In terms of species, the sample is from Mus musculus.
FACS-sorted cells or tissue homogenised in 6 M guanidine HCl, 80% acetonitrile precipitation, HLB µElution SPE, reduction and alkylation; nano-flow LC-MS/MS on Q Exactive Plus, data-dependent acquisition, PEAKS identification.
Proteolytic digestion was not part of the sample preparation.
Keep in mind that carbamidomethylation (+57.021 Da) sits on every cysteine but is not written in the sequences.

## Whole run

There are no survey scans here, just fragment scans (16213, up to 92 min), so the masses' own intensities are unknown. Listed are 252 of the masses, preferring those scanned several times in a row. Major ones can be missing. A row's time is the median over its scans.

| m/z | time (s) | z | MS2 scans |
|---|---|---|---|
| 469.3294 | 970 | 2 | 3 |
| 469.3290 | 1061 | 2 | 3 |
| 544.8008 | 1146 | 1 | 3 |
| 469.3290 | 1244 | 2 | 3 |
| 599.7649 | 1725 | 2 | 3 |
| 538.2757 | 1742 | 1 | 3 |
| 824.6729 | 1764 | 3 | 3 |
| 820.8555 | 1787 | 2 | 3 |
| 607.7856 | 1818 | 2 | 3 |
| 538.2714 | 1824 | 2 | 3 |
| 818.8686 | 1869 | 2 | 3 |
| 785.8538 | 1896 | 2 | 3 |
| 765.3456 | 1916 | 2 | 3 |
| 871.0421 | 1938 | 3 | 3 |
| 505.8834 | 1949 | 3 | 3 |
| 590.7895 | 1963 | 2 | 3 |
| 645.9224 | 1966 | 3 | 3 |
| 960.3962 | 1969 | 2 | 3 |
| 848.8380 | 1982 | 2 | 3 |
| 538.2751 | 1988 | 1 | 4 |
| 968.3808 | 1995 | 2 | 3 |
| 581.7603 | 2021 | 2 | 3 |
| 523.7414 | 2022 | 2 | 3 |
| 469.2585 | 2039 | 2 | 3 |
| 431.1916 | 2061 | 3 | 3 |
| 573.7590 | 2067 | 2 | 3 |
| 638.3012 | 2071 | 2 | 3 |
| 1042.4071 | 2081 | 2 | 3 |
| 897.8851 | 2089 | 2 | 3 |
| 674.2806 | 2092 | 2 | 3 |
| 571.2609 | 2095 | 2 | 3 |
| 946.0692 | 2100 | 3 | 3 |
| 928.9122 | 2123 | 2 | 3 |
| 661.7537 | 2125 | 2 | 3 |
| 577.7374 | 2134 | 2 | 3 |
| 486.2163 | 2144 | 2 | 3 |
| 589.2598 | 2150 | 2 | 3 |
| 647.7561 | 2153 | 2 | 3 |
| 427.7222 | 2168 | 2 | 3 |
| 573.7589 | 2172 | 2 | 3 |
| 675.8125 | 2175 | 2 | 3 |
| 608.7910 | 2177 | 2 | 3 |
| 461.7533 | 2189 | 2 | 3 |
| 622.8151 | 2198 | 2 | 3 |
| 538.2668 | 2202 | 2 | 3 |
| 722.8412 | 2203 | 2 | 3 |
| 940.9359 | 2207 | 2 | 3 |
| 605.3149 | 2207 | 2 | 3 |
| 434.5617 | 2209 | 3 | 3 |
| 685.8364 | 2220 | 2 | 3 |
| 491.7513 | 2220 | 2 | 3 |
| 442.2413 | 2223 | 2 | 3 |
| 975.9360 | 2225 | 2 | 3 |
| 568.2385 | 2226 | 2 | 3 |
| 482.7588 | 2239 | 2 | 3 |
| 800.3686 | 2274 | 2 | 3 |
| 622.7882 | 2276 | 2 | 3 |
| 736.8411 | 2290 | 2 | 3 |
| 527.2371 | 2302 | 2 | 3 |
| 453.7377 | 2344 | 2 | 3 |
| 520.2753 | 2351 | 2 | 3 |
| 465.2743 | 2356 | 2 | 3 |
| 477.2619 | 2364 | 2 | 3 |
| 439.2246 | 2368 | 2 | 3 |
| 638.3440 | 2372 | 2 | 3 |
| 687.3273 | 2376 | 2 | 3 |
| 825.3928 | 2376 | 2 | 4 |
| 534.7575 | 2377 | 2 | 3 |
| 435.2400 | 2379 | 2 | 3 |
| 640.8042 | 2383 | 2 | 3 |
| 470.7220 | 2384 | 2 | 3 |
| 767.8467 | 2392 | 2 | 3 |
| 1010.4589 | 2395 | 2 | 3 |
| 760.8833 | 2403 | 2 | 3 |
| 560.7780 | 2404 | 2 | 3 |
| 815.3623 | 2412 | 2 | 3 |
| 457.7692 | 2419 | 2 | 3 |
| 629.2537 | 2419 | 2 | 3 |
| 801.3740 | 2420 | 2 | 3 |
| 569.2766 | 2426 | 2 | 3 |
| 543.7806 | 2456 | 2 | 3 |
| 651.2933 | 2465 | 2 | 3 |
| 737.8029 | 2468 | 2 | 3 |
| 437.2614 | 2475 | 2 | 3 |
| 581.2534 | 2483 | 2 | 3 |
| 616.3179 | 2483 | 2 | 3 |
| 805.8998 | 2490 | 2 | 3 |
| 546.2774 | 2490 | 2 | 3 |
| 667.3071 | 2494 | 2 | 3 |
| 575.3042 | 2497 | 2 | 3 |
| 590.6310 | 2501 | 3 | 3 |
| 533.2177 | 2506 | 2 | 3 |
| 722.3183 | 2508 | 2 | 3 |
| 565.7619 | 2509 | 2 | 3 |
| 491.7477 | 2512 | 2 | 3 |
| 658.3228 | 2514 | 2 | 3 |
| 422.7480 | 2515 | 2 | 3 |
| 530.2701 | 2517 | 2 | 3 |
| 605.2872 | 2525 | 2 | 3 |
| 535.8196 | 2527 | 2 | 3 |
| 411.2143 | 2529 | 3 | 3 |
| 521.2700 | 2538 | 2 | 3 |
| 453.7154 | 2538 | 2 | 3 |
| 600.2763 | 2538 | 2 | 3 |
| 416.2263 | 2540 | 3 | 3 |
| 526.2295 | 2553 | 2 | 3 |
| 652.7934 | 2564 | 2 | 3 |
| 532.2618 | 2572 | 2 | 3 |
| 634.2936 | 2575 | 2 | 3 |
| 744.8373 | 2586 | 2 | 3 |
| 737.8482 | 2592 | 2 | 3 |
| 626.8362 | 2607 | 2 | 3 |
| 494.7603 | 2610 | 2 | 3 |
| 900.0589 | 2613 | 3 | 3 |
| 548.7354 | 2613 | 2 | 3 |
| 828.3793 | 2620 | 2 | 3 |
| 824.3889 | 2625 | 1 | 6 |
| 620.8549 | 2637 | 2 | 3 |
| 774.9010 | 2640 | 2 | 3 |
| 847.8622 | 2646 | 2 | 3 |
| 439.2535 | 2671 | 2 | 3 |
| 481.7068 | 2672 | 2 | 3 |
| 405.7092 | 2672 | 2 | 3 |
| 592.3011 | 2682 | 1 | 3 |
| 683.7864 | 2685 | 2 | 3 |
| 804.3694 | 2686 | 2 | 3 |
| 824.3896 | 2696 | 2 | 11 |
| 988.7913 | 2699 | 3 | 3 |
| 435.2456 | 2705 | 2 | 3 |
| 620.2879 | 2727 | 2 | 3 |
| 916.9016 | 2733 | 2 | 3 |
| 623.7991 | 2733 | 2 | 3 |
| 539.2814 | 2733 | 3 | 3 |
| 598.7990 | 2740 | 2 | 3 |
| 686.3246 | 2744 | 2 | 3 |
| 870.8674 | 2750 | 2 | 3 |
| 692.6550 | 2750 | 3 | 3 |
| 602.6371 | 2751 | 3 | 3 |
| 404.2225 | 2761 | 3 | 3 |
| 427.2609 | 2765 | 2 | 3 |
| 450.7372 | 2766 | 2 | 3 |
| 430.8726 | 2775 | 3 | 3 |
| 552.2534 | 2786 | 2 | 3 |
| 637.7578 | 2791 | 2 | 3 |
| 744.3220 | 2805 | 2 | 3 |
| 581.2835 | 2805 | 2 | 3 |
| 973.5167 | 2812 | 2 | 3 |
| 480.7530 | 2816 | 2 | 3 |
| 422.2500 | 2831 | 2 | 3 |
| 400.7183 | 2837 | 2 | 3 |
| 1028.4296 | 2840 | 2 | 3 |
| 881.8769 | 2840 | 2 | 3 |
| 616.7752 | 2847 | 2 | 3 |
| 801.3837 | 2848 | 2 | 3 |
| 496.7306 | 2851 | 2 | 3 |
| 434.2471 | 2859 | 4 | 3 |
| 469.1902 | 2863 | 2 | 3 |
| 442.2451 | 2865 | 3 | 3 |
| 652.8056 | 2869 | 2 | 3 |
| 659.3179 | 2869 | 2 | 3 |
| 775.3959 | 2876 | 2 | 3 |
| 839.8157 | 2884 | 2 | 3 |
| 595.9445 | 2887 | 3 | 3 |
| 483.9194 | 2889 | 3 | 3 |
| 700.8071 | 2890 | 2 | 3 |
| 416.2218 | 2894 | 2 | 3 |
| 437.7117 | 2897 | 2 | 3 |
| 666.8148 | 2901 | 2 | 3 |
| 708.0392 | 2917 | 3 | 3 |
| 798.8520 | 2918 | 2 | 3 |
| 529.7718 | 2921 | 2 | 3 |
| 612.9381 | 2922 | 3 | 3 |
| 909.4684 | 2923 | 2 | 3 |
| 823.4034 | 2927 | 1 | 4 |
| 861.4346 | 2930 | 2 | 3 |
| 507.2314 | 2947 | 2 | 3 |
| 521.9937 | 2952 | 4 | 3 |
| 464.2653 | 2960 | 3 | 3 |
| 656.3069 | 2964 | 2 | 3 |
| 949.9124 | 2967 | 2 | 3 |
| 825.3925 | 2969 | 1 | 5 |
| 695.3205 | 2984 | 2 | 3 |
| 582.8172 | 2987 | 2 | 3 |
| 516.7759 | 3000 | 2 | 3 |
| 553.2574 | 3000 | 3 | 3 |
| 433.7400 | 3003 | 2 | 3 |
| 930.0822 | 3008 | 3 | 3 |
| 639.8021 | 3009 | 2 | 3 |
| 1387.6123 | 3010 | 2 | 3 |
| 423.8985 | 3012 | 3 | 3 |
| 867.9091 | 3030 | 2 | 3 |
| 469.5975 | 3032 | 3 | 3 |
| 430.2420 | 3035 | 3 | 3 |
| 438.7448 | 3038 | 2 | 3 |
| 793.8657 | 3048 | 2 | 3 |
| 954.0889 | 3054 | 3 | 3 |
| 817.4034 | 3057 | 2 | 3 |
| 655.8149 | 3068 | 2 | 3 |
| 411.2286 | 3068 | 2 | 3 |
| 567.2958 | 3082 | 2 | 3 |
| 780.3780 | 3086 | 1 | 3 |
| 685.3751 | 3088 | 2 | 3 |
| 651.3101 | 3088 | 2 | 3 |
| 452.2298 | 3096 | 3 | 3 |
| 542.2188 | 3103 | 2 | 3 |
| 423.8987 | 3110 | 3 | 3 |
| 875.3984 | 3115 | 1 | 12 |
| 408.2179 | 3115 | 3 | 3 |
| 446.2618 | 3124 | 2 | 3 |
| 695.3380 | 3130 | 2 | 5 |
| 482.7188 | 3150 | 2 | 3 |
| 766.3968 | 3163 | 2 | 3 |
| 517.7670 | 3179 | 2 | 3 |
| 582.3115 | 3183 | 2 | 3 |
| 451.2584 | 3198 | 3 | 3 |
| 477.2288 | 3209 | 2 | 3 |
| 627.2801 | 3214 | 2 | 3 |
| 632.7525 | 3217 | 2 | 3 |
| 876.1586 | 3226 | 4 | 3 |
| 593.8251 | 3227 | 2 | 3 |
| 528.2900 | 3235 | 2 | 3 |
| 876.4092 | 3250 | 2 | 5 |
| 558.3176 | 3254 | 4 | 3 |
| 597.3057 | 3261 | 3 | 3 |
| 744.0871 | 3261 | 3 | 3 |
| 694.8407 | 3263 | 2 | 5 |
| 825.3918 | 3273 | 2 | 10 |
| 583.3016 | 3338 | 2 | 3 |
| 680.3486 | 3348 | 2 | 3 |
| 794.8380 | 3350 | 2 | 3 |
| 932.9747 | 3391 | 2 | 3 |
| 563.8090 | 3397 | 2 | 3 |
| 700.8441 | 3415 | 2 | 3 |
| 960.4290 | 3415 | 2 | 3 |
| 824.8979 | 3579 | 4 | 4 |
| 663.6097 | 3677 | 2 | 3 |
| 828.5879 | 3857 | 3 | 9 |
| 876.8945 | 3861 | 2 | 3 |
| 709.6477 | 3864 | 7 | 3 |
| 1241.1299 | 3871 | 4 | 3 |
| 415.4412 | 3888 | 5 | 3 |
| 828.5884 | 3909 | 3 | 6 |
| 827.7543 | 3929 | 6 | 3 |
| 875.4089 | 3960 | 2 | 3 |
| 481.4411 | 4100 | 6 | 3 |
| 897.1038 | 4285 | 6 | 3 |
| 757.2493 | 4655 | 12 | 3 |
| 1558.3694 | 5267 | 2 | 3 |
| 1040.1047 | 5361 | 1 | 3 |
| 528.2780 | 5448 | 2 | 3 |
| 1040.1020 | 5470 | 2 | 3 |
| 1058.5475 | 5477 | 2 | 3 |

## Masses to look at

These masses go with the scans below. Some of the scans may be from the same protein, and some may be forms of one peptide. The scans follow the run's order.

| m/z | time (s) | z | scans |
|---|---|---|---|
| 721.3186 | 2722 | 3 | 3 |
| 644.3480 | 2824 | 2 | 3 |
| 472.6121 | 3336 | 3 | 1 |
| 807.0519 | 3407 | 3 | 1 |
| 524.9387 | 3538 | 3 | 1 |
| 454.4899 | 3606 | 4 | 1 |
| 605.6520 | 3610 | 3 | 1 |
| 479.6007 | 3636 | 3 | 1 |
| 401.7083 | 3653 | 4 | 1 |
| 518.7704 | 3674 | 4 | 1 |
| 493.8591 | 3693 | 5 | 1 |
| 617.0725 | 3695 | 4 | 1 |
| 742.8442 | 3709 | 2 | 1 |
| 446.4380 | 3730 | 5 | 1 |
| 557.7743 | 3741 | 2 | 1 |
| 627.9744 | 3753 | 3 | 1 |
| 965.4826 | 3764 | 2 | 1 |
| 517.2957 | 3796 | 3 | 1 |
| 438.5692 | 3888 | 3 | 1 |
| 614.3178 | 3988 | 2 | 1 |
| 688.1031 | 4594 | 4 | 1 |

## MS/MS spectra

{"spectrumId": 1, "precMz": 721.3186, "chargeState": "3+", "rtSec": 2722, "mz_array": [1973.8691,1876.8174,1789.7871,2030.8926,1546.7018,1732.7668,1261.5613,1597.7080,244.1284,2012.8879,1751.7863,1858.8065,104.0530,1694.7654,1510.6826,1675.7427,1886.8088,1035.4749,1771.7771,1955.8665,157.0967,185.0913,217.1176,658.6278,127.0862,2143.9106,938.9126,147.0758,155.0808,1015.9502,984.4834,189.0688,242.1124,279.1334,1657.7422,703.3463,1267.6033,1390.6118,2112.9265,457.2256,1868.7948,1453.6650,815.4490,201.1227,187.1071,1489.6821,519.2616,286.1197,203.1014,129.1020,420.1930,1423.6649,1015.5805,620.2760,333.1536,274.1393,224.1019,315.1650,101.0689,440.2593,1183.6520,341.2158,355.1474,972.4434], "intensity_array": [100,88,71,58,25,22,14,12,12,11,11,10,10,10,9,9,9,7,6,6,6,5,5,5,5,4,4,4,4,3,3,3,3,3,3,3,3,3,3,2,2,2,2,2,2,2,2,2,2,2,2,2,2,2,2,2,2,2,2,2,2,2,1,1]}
Sequences that fit:
* MGPSGGEGVEPERREAQDSSS: confident
Annotated peaks: imm Q at 101.0689, imm M at 104.0530, int(GP-CO) at 127.0862, int(GV-CO) at 129.1020, int(GP) at 155.0808, int(GV) at 157.0967, int(PS) at 185.0913, b2 at 189.0688, int(GPS-H2O) at 224.1019, int(GPS) at 242.1124, b3 at 286.1197, y19³⁺ at 658.6278, y18²⁺ at 938.9126, y20²⁺ at 1015.9502, y9 at 1035.4749, y11 at 1261.5613, y12 at 1390.6118, y13 at 1489.6821, y14 at 1546.7018, y15-H2O at 1657.7422, y15 at 1675.7427, y16 at 1732.7668, y17-H2O at 1771.7771, y17 at 1789.7871, y18-H2O at 1858.8065, y18 at 1876.8174, y19-H2O at 1955.8665, y19 at 1973.8691, y20-H2O at 2012.8879, y20 at 2030.8926

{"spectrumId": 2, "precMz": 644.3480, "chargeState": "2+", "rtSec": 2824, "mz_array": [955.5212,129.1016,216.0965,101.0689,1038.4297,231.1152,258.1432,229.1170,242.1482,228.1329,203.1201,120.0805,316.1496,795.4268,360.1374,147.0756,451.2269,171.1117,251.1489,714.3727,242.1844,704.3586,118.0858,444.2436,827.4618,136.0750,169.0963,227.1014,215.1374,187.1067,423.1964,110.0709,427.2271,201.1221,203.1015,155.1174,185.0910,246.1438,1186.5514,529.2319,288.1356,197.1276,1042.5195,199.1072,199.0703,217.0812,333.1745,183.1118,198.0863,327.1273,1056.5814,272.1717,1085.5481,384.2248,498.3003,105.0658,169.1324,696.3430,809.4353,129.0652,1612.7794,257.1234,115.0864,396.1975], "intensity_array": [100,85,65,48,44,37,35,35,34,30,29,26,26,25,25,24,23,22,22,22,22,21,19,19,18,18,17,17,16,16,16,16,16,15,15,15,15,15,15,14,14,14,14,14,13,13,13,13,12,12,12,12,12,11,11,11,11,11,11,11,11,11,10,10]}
Sequences that fit:
* LKQQSELQSQV: confident
Annotated peaks: imm Q at 101.0689, y1 at 118.0858, y2-H2O at 228.1329, y2-NH3 at 229.1170, b2 at 242.1844, y2 at 246.1438, y3-NH3 at 316.1496, y3 at 333.1745, b4 at 498.3003, b6 at 714.3727, b7 at 827.4618, b8 at 955.5212

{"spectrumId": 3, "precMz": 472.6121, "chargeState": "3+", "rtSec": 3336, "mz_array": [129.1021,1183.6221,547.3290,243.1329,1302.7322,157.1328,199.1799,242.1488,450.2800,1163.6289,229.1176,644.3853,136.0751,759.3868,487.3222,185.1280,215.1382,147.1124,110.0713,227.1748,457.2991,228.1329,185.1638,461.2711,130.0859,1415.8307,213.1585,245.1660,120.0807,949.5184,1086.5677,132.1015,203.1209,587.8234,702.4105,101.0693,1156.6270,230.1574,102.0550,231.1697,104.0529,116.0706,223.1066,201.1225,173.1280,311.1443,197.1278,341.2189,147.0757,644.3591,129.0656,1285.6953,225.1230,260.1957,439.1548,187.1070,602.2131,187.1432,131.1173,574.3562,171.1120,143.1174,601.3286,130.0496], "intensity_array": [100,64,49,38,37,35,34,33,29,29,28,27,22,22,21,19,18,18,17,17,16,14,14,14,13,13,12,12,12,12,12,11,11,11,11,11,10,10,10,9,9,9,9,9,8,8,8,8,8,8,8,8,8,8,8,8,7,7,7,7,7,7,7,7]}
Sequences that fit:
* IKKTQDQISNIK: fairly confident
Annotated peaks: imm Q at 101.0693, y1-H2O at 129.1021, y1-NH3 at 130.0859, y1 at 147.1124, y2 at 260.1957, y4 at 461.2711, y5 at 574.3562, y10²⁺ at 587.8234, y6 at 702.4105, b10 at 1156.6270, y11-NH3 at 1285.6953, y11 at 1302.7322

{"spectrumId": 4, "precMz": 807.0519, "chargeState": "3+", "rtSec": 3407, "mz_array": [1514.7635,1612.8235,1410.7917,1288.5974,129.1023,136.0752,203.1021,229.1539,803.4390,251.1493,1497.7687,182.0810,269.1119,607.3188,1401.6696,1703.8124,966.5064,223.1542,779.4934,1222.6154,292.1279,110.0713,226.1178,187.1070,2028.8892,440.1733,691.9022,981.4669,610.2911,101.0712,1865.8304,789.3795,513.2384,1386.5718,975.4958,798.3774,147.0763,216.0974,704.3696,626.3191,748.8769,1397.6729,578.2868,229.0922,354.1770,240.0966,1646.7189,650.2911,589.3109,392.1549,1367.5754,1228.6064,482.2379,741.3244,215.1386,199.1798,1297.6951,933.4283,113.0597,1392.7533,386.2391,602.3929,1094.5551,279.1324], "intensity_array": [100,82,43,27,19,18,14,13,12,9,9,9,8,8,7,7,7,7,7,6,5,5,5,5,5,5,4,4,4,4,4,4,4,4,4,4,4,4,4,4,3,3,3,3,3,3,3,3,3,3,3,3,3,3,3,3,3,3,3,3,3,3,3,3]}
Sequences that fit:
* HIPTSAPVYQQPQQQQMTSSY: fairly confident
Annotated peaks: imm Q at 101.0712, imm H at 110.0713, imm Y at 136.0752, y1 at 182.0810, a2 at 223.1542, b2 at 251.1493, y2 at 269.1119, b6-H2O at 589.3109, b6 at 607.3188, b7 at 704.3696, b8 at 803.4390, b9 at 966.5064, b10 at 1094.5551, b11 at 1222.6154, y16-H2O at 1865.8304

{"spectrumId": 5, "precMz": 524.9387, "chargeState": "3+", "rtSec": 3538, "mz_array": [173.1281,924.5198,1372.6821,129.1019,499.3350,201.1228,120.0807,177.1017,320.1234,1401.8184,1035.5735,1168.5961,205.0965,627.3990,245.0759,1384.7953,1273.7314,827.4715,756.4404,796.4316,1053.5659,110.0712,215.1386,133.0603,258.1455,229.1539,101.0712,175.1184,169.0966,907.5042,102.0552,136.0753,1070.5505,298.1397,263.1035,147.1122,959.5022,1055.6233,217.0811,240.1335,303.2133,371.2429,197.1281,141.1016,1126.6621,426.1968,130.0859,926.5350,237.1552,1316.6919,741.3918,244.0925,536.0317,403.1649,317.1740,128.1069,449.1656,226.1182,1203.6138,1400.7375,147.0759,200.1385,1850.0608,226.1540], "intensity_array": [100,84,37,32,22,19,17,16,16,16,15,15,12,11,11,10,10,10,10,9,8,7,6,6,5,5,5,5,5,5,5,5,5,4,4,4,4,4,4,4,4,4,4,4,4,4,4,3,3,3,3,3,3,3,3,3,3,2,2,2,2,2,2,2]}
Sequences that fit:
* SLGFDEPAEQPVRK: confident
Annotated peaks: imm Q at 101.0712, imm E at 102.0552, imm F at 120.0807, y1-H2O at 129.1019, y1-NH3 at 130.0859, int(PA-CO) at 141.1016, y1 at 147.1122, int(PA) at 169.0966, a2 at 173.1281, int(GF-CO) at 177.1017, int(PV) at 197.1281, b2 at 201.1228, int(GF) at 205.0965, int(DE-CO) at 217.0811, int(QP) at 226.1182, b3-H2O at 240.1335, int(DE) at 245.0759, b3 at 258.1455, int(FD) at 263.1035, int(EPA) at 298.1397, y2 at 303.2133, int(GFD) at 320.1234, int(PAEQ) at 426.1968, int(GFDE) at 449.1656, y4 at 499.3350, y5 at 627.3990, y6 at 756.4404, y7 at 827.4715, y8-NH3 at 907.5042, y8 at 924.5198, y9 at 1053.5659, y10 at 1168.5961, y12 at 1372.6821

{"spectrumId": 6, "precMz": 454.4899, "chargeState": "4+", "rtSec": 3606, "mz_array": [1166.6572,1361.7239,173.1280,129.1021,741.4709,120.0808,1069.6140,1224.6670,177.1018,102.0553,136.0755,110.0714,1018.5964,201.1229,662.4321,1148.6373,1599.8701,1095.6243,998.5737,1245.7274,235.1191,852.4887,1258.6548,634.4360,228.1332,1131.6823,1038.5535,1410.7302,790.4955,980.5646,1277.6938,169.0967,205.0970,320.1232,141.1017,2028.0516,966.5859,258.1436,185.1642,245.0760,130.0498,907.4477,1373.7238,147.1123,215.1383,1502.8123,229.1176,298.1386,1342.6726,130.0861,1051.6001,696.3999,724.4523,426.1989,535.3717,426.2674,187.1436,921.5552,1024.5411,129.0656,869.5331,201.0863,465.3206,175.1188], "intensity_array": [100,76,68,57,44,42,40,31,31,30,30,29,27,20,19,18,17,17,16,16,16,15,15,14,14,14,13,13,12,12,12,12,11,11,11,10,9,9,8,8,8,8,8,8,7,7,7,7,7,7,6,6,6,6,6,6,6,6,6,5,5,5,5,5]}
Compared with scan 5, this peptide measures about 242.14 Da heavier. Shared peaks include that scan's b2, b3 and y1. Moved by the same mass: scan 5's y4 to 741.4709 (y6 here), y5 to 869.5331 (y7 here), y6 to 998.5737 (y8 here), y7 to 1069.6140 (y9 here), y8 to 1166.6572 (y10 here).
Sequences that fit:
* SLGFDEPAEQPVRKNK: confident
Annotated peaks: imm E at 102.0553, imm F at 120.0808, y1-H2O at 129.1021, y1-NH3 at 130.0861, y1 at 147.1123, a2 at 173.1280, b2 at 201.1229, b3 at 258.1436, int(EPA) at 298.1386, int(GFD) at 320.1232, int(PAEQ) at 426.1989, y6-NH3 at 724.4523, y6 at 741.4709, y7 at 869.5331, y8-H2O at 980.5646, y8 at 998.5737, y9-H2O at 1051.6001, y9 at 1069.6140, y10-H2O at 1148.6373, y10 at 1166.6572, y11-H2O at 1277.6938, y12 at 1410.7302

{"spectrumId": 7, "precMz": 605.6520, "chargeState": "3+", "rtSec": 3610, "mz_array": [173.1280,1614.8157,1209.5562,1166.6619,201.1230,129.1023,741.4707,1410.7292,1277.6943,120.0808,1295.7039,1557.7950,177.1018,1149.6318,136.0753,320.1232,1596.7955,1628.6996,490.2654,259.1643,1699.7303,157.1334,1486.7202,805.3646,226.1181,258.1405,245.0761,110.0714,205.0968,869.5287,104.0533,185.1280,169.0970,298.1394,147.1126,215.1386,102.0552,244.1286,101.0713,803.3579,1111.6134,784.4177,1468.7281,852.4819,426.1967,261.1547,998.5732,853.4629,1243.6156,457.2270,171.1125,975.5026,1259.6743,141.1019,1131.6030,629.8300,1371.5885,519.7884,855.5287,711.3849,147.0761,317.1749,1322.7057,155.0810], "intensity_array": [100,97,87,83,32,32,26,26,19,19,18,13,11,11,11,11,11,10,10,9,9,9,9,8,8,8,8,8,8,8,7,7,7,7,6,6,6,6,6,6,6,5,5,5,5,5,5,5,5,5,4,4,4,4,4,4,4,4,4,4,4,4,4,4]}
The same neutral mass as scan 6, at another charge and at about the same time. The peaks in common include scan 6's b2, y1, y6, y7, y8, y10 and y12.
Sequences that fit:
* SLGFDEPAEQPVRKNK: confident
Annotated peaks: imm Q at 101.0713, imm E at 102.0552, imm F at 120.0808, y1-H2O at 129.1023, int(PA-CO) at 141.1019, y1 at 147.1126, int(PA) at 169.0970, int(LG) at 171.1125, a2 at 173.1280, int(GF-CO) at 177.1018, b2 at 201.1230, int(GF) at 205.0968, int(QP) at 226.1181, y2-NH3 at 244.1286, int(DE) at 245.0761, y2 at 261.1547, int(EPA) at 298.1394, int(GFD) at 320.1232, int(PAEQ) at 426.1967, y6 at 741.4707, y7 at 869.5287, y8 at 998.5732, y10-NH3 at 1149.6318, y10 at 1166.6619, y11-H2O at 1277.6943, y11 at 1295.7039, y12 at 1410.7292, y13 at 1557.7950, y14-H2O at 1596.7955, y14 at 1614.8157

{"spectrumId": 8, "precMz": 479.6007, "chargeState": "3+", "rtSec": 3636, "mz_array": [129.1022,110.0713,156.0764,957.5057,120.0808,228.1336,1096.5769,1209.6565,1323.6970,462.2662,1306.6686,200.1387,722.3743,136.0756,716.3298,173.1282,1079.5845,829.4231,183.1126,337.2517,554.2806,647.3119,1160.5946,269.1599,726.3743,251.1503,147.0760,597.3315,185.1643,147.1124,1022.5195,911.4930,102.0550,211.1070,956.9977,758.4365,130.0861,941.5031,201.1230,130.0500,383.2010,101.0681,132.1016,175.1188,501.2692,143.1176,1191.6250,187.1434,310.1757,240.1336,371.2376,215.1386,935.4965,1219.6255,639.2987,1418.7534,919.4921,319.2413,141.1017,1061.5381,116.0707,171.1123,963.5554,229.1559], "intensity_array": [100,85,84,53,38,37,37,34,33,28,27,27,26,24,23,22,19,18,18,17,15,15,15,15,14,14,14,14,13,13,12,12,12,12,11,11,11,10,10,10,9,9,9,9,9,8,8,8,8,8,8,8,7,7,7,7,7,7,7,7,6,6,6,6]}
Sequences that fit:
* INLGQGKETLNLH: confident
Annotated peaks: imm E at 102.0550, imm H at 110.0713, int(LG-CO) at 143.1176, y1 at 156.0764, int(LG) at 171.1123, int(TL-CO) at 187.1434, a2 at 200.1387, b2-NH3 at 211.1070, int(TL) at 215.1386, b2 at 228.1336, y4-NH3²⁺ at 240.1336, y2-H2O at 251.1503, y2 at 269.1599, y3 at 383.2010, y5 at 597.3315, y6 at 726.3743, y8 at 911.4930, b9 at 941.5031, y9-NH3 at 1022.5195, y10 at 1096.5769, y11 at 1209.6565, y12-NH3 at 1306.6686, y12 at 1323.6970

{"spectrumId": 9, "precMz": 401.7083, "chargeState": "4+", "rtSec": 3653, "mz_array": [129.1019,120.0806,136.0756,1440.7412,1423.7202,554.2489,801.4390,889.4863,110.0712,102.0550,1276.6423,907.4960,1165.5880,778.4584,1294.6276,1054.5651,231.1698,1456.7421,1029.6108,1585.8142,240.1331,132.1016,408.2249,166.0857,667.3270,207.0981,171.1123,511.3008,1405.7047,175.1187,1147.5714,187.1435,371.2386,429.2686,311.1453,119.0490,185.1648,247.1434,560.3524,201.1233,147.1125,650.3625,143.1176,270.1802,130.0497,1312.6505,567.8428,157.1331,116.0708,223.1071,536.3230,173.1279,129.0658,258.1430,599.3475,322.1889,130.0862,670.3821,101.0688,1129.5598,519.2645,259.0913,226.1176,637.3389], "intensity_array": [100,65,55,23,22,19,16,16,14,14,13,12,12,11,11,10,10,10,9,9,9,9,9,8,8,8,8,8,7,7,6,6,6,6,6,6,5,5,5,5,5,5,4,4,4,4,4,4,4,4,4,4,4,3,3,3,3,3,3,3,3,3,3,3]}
Sequences that fit:
* YKEEFEKNKGKGF: confident
Annotated peaks: imm E at 102.0550, imm F at 120.0806, imm Y at 136.0756, y1 at 166.0857, y2 at 223.1071, int(KE-H2O) at 240.1331, int(KE) at 258.1430, int(EE) at 259.0913, int(KNK) at 371.2386, y4 at 408.2249, y5 at 536.3230, y6 at 650.3625, y7 at 778.4584, y8-H2O at 889.4863, y8 at 907.4960, y9 at 1054.5651, y10-H2O at 1165.5880, y11-H2O at 1294.6276, y11 at 1312.6505, y12-NH3 at 1423.7202, y12 at 1440.7412

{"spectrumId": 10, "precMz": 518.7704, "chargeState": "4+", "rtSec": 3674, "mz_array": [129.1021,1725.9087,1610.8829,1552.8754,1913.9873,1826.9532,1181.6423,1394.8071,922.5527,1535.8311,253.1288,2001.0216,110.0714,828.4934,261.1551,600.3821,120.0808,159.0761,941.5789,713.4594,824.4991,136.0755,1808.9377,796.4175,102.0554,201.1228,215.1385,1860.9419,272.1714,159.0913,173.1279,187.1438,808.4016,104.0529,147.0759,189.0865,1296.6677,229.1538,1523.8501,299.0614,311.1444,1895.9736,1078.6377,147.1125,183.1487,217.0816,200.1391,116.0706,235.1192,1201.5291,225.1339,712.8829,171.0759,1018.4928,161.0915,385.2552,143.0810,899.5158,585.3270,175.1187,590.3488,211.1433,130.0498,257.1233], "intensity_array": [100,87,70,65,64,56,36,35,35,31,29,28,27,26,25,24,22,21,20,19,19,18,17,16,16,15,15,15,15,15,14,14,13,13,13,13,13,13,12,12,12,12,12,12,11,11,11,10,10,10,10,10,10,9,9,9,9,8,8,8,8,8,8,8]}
Sequences that fit:
* ASSTDSESKTHLDISKLPR: confident
Annotated peaks: imm E at 102.0554, imm H at 110.0714, b2 at 159.0761, int(ST-CO) at 161.0915, int(ST-H2O) at 171.0759, int(IS-CO) at 173.1279, y1 at 175.1187, int(LP-CO) at 183.1487, int(ST) at 189.0865, int(IS) at 201.1228, int(LP) at 211.1433, int(TD) at 217.0816, y2 at 272.1714, y3 at 385.2552, y10²⁺ at 590.3488, y5 at 600.3821, y6 at 713.4594, y7 at 828.4934, y8 at 941.5789, y9 at 1078.6377, y12 at 1394.8071, y13 at 1523.8501, y14 at 1610.8829, y15 at 1725.9087, y16-H2O at 1808.9377, y16 at 1826.9532, y17-H2O at 1895.9736, y17 at 1913.9873, y18 at 2001.0216

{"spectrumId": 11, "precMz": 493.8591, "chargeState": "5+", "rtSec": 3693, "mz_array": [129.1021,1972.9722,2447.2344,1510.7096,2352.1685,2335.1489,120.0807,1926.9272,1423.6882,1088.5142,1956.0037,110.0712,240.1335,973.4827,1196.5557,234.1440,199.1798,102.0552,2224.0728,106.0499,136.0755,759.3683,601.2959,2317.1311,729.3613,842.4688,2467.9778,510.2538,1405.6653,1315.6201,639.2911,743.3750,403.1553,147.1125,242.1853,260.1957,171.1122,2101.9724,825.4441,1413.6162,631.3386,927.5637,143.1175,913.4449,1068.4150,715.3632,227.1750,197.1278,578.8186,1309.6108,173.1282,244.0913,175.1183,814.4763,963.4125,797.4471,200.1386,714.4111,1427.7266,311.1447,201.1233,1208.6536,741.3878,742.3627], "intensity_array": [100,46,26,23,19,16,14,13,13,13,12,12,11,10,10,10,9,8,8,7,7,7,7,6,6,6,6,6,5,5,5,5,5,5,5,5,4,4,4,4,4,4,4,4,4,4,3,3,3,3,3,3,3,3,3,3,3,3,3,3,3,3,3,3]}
Against scan 3, this peptide measures about 1049.44 Da heavier. Shifted by that mass: scan 3's y1 to 1196.5557 (y9 here), y4 to 1510.7096 (y12 here), y11 to 2352.1685 (y19 here).
Sequences that fit:
* IKKTQDQISNIKYHEEFEKS: confident
Annotated peaks: imm E at 102.0552, y1 at 106.0499, imm H at 110.0712, imm F at 120.0807, imm Y at 136.0755, y2 at 234.1440, b2 at 242.1853, y5-H2O²⁺ at 311.1447, y4 at 510.2538, b10²⁺ at 578.8186, y5 at 639.2911, b6 at 714.4111, a7 at 814.4763, b7-NH3 at 825.4441, b7 at 842.4688, y9 at 1196.5557, y11-H2O at 1405.6653, y11 at 1423.6882, y12 at 1510.7096, b16 at 1956.0037, y18 at 2224.0728, y19-NH3 at 2335.1489, y19 at 2352.1685

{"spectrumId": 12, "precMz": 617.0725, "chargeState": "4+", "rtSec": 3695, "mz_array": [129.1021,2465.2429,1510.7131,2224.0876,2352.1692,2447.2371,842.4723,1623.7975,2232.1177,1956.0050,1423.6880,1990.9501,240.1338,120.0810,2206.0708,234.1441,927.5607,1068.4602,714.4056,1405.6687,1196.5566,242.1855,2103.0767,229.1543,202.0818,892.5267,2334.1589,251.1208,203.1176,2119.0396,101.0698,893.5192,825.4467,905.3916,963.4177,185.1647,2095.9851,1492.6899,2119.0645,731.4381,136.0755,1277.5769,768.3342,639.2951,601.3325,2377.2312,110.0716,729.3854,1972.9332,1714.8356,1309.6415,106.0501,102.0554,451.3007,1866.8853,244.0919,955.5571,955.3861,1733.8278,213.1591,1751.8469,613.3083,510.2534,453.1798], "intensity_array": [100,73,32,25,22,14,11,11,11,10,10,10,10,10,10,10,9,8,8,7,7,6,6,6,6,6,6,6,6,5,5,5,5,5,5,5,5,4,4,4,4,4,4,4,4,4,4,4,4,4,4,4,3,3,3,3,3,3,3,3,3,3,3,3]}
Same neutral mass as scan 11, at another charge and at about the same time. Recurring here: that scan's y2, y4, y5, y9, y11, y12, y18 and y19.
Sequences that fit:
* IKKTQDQISNIKYHEEFEKS: confident
Annotated peaks: imm Q at 101.0698, imm E at 102.0554, y1 at 106.0501, imm H at 110.0716, imm F at 120.0810, imm Y at 136.0755, int(SN) at 202.0818, y2 at 234.1441, b2 at 242.1855, int(QD) at 244.0919, y4 at 510.2534, y5 at 639.2951, b6 at 714.4056, y6 at 768.3342, b7-NH3 at 825.4467, b7 at 842.4723, y7 at 905.3916, a8 at 927.5607, b8 at 955.5571, y8 at 1068.4602, y9 at 1196.5566, y10 at 1309.6415, y11-H2O at 1405.6687, y11 at 1423.6880, y12-H2O at 1492.6899, y12 at 1510.7131, y13 at 1623.7975, y14-H2O at 1733.8278, y14 at 1751.8469, y15 at 1866.8853, b16 at 1956.0050, y17 at 2095.9851, b17 at 2103.0767, y18-H2O at 2206.0708, y18 at 2224.0876, b18 at 2232.1177, y19-H2O at 2334.1589, y19 at 2352.1692

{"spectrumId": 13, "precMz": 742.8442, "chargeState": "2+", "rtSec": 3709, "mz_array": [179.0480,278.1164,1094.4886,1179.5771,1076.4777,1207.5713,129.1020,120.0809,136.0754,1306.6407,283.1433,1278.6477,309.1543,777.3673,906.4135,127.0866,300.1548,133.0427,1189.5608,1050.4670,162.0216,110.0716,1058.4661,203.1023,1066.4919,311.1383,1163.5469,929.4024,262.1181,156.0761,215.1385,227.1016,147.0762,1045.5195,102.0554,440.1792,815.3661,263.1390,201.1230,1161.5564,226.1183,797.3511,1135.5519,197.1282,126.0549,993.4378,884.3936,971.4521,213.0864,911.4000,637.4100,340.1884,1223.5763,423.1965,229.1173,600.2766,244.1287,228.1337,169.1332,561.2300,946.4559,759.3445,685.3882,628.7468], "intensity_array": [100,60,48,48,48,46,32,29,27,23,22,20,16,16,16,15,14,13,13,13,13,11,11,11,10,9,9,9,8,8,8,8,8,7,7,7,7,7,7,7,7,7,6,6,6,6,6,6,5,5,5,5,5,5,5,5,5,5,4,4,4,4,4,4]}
Sequences that fit:
* FNPRFDESTIVC: confident
Annotated peaks: imm E at 102.0554, imm F at 120.0809, imm C(cam) at 133.0427, y1 at 179.0480, int(TI-H2O) at 197.1282, int(TI) at 215.1385, b2 at 262.1181, y2 at 278.1164, b6 at 777.3673, b7 at 906.4135, b8 at 993.4378, a9 at 1066.4919, b9-H2O at 1076.4777, b9 at 1094.4886, a10 at 1179.5771, b10-H2O at 1189.5608, b10 at 1207.5713, y10 at 1223.5763, a11 at 1278.6477, b11 at 1306.6407

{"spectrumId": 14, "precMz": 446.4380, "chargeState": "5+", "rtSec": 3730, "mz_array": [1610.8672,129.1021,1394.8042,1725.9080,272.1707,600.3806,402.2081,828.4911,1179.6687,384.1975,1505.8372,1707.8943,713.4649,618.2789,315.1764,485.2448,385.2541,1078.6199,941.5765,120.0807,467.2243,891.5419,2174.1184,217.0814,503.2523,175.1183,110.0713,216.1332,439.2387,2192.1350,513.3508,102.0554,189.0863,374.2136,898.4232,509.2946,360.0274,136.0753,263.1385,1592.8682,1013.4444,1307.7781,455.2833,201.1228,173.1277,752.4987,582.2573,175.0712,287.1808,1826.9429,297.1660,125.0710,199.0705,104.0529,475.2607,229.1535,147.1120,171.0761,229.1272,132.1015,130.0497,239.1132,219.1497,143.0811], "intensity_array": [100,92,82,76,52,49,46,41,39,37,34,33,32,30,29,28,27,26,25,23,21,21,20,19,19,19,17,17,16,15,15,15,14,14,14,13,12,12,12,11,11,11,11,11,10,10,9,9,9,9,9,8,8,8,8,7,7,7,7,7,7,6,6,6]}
Relative to scan 10, this peptide measures about 156.10 Da heavier. The peaks in common include scan 10's y5, y6, y7, y8, y12, y14, y15 and y16. Moved by the same mass: scan 10's b2 to 315.1764 (b3 here).
Sequences that fit:
* RASSTDSESKTHLDISKLPR: confident
Annotated peaks: imm E at 102.0554, imm H at 110.0713, int(ST-H2O) at 171.0761, int(IS-CO) at 173.1277, int(SS) at 175.0712, y1 at 175.1183, int(ST) at 189.0863, int(TD-H2O) at 199.0705, int(IS) at 201.1228, int(SK) at 216.1332, int(TD) at 217.0814, int(TH) at 239.1132, y2 at 272.1707, a3 at 287.1808, b3-H2O at 297.1660, b3 at 315.1764, a4 at 374.2136, b4-H2O at 384.1975, y3 at 385.2541, b4 at 402.2081, int(THLD) at 467.2243, a5 at 475.2607, b5-H2O at 485.2448, b5 at 503.2523, y4 at 513.3508, y5 at 600.3806, b6 at 618.2789, y6 at 713.4649, y7 at 828.4911, y8 at 941.5765, y10 at 1179.6687, y11 at 1307.7781, y12 at 1394.8042, y13-H2O at 1505.8372, y14-H2O at 1592.8682, y14 at 1610.8672, y15-H2O at 1707.8943, y15 at 1725.9080, y16 at 1826.9429

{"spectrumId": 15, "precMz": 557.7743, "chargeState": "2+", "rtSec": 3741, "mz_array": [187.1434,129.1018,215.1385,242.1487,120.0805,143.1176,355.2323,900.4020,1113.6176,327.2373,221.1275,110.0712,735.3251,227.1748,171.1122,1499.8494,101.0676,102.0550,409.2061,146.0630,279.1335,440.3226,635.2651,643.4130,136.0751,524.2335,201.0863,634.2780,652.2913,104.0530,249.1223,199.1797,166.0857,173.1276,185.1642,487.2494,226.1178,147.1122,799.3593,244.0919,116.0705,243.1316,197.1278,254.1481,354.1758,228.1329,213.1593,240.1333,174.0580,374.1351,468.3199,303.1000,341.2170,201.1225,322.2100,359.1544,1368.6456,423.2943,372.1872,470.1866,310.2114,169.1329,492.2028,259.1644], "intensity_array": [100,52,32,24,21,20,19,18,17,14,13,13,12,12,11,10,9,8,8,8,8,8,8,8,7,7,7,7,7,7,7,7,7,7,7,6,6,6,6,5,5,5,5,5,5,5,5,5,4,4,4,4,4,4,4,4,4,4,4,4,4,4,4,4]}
Sequences that fit:
* TITFQDKDF: confident
Annotated peaks: imm F at 120.0805, y1 at 166.0857, a2 at 187.1434, b2-H2O at 197.1278, b2 at 215.1385, int(DKD) at 359.1544, int(QDK) at 372.1872, y3 at 409.2061, y4 at 524.2335, y5-H2O at 634.2780, y5-NH3 at 635.2651, y5 at 652.2913, y6 at 799.3593, y7 at 900.4020

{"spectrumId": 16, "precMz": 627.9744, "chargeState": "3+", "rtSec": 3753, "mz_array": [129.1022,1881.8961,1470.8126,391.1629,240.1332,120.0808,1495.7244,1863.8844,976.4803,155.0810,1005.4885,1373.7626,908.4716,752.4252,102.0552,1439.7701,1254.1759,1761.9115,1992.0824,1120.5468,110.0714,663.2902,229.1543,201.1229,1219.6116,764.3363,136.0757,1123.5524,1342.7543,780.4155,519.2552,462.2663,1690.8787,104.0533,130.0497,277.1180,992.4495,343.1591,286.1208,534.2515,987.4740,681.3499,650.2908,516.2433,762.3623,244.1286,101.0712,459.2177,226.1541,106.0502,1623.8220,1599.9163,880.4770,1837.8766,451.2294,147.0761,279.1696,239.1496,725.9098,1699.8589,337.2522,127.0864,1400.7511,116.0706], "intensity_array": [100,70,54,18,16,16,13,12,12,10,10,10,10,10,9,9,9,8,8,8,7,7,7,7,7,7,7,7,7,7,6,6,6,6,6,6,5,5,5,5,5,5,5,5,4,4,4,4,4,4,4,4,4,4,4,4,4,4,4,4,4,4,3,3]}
Sequences that fit:
* (ac)-SEKFEVKDLNMKPGMS: confident
Annotated peaks: a1 at 102.0552, imm M at 104.0533, y1 at 106.0502, imm F at 120.0808, b1 at 130.0497, int(PGM) at 286.1208, int(DLN) at 343.1591, y4 at 391.1629, b4-H2O at 516.2433, y5 at 519.2552, b4 at 534.2515, y6 at 650.2908, b5 at 663.2902, b6 at 762.3623, y7 at 764.3363, b8-H2O at 987.4740, y9 at 992.4495, b8 at 1005.4885, y10 at 1120.5468, y11 at 1219.6116, y13 at 1495.7244, y14 at 1623.8220, parent at 1881.8961

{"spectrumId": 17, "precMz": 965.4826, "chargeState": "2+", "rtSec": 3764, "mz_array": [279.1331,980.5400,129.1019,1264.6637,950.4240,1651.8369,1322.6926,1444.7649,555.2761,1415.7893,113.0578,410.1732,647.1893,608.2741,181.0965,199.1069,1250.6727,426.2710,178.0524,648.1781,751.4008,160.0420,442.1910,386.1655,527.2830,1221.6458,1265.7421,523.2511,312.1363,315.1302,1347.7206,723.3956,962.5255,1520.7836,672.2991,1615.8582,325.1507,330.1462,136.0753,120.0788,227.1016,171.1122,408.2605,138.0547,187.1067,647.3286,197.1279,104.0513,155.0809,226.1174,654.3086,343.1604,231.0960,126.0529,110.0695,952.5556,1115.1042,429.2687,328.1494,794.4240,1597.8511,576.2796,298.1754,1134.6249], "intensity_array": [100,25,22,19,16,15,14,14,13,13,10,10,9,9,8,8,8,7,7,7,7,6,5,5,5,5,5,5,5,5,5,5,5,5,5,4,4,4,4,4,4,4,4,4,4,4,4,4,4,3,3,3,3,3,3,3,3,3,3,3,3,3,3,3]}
Sequences that fit:
* KTPVPETNIPGSTPTMPY: fairly confident
Annotated peaks: imm M at 104.0513, imm Y at 136.0753, int(PG) at 155.0809, int(TP-CO) at 171.1122, int(TP-H2O) at 181.0965, int(PV) at 197.1279, int(TP) at 199.1069, int(PE) at 227.1016, int(ET) at 231.0960, y2 at 279.1331, int(TPV) at 298.1754, int(PTM-H2O) at 312.1363, int(PET) at 328.1494, int(PTM) at 330.1462, int(PGST) at 343.1604, b4-H2O at 408.2605, y3 at 410.1732, b4 at 426.2710, int(PETN) at 442.1910, int(PETNI) at 555.2761, y5 at 608.2741, y9 at 950.4240, b9-H2O at 962.5255, b9 at 980.5400, b11 at 1134.6249, b12 at 1221.6458, b13 at 1322.6926, b15 at 1520.7836, b16 at 1651.8369

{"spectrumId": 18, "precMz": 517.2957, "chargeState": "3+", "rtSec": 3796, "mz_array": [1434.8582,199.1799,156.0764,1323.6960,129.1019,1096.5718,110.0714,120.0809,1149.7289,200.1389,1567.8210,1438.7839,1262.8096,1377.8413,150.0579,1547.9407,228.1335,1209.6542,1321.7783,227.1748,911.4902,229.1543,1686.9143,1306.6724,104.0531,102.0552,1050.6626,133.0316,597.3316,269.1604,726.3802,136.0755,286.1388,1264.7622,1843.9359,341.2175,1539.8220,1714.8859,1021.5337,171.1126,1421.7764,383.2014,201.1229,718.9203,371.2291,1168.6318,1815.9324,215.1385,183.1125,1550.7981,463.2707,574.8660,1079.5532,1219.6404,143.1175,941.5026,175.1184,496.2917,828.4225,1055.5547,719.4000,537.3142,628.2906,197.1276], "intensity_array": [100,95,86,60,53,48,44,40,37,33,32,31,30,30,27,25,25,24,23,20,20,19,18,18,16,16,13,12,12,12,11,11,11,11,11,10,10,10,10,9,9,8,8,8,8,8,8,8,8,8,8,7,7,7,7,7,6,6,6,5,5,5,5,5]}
Against scan 8, the neutral mass is about 113.09 Da heavier. Recurring here: that scan's y2, y3, y5, y6, y8, y10, y11 and y12. Shifted by that mass: scan 8's b2 to 341.2175 (b3 here).
Sequences that fit:
* LINLGQGKETLNLH: confident
Annotated peaks: imm E at 102.0552, imm H at 110.0714, y1 at 156.0764, a2 at 199.1799, b2 at 227.1748, y2 at 269.1604, b3 at 341.2175, y3 at 383.2014, y4 at 496.2917, y5 at 597.3316, y6 at 726.3802, y8 at 911.4902, y9-H2O at 1021.5337, y10-NH3 at 1079.5532, y10 at 1096.5718, y11 at 1209.6542, y12-NH3 at 1306.6724, y12 at 1323.6960

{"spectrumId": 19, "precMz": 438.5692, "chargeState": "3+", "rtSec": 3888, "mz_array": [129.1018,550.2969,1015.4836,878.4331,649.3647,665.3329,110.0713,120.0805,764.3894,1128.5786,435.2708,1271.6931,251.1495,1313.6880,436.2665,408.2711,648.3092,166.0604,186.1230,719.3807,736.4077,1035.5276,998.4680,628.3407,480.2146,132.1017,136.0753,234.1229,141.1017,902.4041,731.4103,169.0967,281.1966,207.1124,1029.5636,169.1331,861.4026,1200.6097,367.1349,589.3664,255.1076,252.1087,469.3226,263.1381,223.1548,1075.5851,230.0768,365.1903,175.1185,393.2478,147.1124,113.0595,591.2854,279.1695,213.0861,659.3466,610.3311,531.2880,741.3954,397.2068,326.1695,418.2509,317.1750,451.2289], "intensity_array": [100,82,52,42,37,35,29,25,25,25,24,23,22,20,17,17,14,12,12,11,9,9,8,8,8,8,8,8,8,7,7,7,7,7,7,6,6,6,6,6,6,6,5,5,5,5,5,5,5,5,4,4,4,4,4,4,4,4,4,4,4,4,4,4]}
Sequences that fit:
* GKIHNDVDRFL: confident
Annotated peaks: imm H at 110.0713, imm F at 120.0805, y1 at 132.1017, b3-H2O²⁺ at 141.1017, b2-NH3 at 169.0967, b2 at 186.1230, int(IH-CO) at 223.1548, int(ND) at 230.0768, int(IH) at 251.1495, int(HN) at 252.1087, y2 at 279.1695, b3-H2O at 281.1966, int(IHN) at 365.1903, int(HND) at 367.1349, a4 at 408.2711, b4-H2O at 418.2509, y3 at 435.2708, b4 at 436.2665, y4 at 550.2969, b6-NH3 at 648.3092, y5 at 649.3647, b6 at 665.3329, y6 at 764.3894, y7-NH3 at 861.4026, y7 at 878.4331, y8-NH3 at 998.4680, y8 at 1015.4836, b9 at 1035.5276, y9 at 1128.5786, parent at 1313.6880

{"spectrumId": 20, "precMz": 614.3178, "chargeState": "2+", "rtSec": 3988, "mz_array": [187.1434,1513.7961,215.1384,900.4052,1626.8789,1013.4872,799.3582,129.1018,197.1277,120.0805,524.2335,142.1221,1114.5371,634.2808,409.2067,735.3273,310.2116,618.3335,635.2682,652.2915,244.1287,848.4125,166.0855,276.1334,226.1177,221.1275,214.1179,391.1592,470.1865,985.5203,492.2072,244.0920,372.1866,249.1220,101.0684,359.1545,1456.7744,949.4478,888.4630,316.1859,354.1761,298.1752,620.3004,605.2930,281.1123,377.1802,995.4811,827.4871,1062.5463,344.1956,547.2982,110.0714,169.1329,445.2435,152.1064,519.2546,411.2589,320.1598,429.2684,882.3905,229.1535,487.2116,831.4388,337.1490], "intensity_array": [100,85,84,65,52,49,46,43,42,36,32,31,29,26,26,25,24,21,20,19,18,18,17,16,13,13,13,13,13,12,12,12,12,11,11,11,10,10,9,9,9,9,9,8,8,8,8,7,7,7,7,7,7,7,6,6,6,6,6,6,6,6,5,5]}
Relative to scan 15, the neutral mass is about 113.09 Da heavier. The peaks in common include scan 15's y1, y3, y4, y5, y6 and y7.
Sequences that fit:
* ITITFQDKDF: confident
Annotated peaks: imm F at 120.0805, y1 at 166.0855, a2 at 187.1434, b2-H2O at 197.1277, b2 at 215.1384, int(TF-CO) at 221.1275, int(QD) at 244.0920, int(DK) at 244.1287, int(TF) at 249.1220, int(FQ) at 276.1334, y2 at 281.1123, int(TIT-H2O) at 298.1752, b3-H2O at 310.2116, int(TIT) at 316.1859, int(DKD) at 359.1545, int(QDK) at 372.1866, int(TFQ) at 377.1802, int(FQD) at 391.1592, y3 at 409.2067, b4-H2O at 411.2589, b4 at 429.2684, int(QDKD) at 487.2116, int(TFQD) at 492.2072, int(FQDK) at 519.2546, y4 at 524.2335, y5-H2O at 634.2808, y5-NH3 at 635.2682, y5 at 652.2915, y6 at 799.3582, y7-H2O at 882.3905, y7 at 900.4052, y8-H2O at 995.4811, y8 at 1013.4872, b9 at 1062.5463, y9 at 1114.5371

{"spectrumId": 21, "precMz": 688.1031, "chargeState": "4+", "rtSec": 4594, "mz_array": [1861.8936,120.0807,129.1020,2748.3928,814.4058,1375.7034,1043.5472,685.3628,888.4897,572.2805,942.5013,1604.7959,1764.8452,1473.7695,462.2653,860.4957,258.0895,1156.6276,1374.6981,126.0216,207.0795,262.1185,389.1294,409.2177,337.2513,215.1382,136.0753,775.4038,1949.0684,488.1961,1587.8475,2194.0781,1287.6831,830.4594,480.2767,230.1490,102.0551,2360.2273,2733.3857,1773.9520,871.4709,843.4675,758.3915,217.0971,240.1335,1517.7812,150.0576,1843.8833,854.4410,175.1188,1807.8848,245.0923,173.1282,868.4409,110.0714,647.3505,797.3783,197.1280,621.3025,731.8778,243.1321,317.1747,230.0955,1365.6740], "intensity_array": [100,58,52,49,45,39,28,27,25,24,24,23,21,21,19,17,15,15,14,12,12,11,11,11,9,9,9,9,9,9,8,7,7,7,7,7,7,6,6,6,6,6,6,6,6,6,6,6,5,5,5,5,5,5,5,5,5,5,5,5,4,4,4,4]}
Sequences that fit:
* FNEKKQIPCMVSMLTKELYFSR: confident
Annotated peaks: imm E at 102.0551, imm F at 120.0807, imm Y at 136.0753, y1 at 175.1188, int(LT-H2O) at 197.1280, int(LT) at 215.1382, int(PC-CO) at 230.0955, int(TK) at 230.1490, int(EL) at 243.1321, b2-NH3 at 245.0923, int(PC) at 258.0895, b2 at 262.1185, int(PCM) at 389.1294, y3 at 409.2177, int(PCMV) at 488.1961, y4 at 572.2805, y15³⁺ at 621.3025, b5 at 647.3505, y5 at 685.3628, b6 at 775.4038, b13²⁺ at 797.3783, y6 at 814.4058, a7 at 860.4957, b7-NH3 at 871.4709, b7 at 888.4897, y7 at 942.5013, y8 at 1043.5472, y9 at 1156.6276, y10 at 1287.6831, y11 at 1374.6981, y12 at 1473.7695, y13 at 1604.7959, y14 at 1764.8452, b15 at 1807.8848, y15-H2O at 1843.8833, y15 at 1861.8936

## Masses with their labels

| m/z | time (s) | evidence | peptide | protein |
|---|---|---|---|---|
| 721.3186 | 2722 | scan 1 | MGPSGGEGVEPERREAQDSSS | Lasp1 |
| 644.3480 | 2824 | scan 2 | LKQQSELQSQV | Lasp1 (or a close relative) |
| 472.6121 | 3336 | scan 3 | IKKTQDQISNIK | Lasp1 |
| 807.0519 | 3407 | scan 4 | HIPTSAPVYQQPQQQQMTSSY | Lasp1 |
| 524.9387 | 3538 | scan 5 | SLGFDEPAEQPVRK | Jpt1 |
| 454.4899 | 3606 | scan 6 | SLGFDEPAEQPVRKNK | Jpt1 |
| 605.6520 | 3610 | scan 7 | SLGFDEPAEQPVRKNK | Jpt1 |
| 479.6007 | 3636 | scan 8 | INLGQGKETLNLH | Lgals2 |
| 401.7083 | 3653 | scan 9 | YKEEFEKNKGKGF | Lasp1 |
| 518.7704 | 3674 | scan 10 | ASSTDSESKTHLDISKLPR | Ppp1r14d |
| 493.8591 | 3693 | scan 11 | IKKTQDQISNIKYHEEFEKS | Lasp1 |
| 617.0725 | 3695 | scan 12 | IKKTQDQISNIKYHEEFEKS | Lasp1 |
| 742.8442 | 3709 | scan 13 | FNPRFDESTIVC | Lgals2 |
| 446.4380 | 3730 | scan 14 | RASSTDSESKTHLDISKLPR | Ppp1r14d |
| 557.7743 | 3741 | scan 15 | TITFQDKDF | Lgals2 |
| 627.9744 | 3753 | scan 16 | (ac)-SEKFEVKDLNMKPGMS | Lgals2 |
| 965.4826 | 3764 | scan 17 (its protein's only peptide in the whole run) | KTPVPETNIPGSTPTMPY | Ripk1 (rests on one peptide) |
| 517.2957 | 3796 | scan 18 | LINLGQGKETLNLH | Lgals2 |
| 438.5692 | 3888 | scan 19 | GKIHNDVDRFL | Lgals2 |
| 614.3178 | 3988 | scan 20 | ITITFQDKDF | Lgals2 |
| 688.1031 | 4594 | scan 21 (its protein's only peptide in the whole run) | FNEKKQIPCMVSMLTKELYFSR | Casp7 (rests on one peptide) |

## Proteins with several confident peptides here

- Scans 1, 2, 3, 4, 9, 11 and 12: 6 peptides of LIM and SH3 domain protein 1 (Lasp1, Q61792). These scans cover residues 74-84, 86-98, 110-129, 131-151 and 165-185 of its 263 residues. 1 of the peptides could also come from a close relative.
- Scans 5, 6 and 7: 2 peptides of Jupiter microtubule associated homolog 1 (Jpt1, P97825). These scans cover residues 31-46 of its 154 residues.
- Scans 8, 13, 15, 16, 18, 19 and 20: 7 peptides of Galectin-2 (Lgals2, Q9CQW5). These scans cover residues 2-17, 22-57 and 84-93 of its 130 residues.
- Scans 10 and 14: 2 peptides of Protein phosphatase 1 regulatory subunit 14D (Ppp1r14d, Q7TT52). These scans cover residues 32-51 of its 146 residues.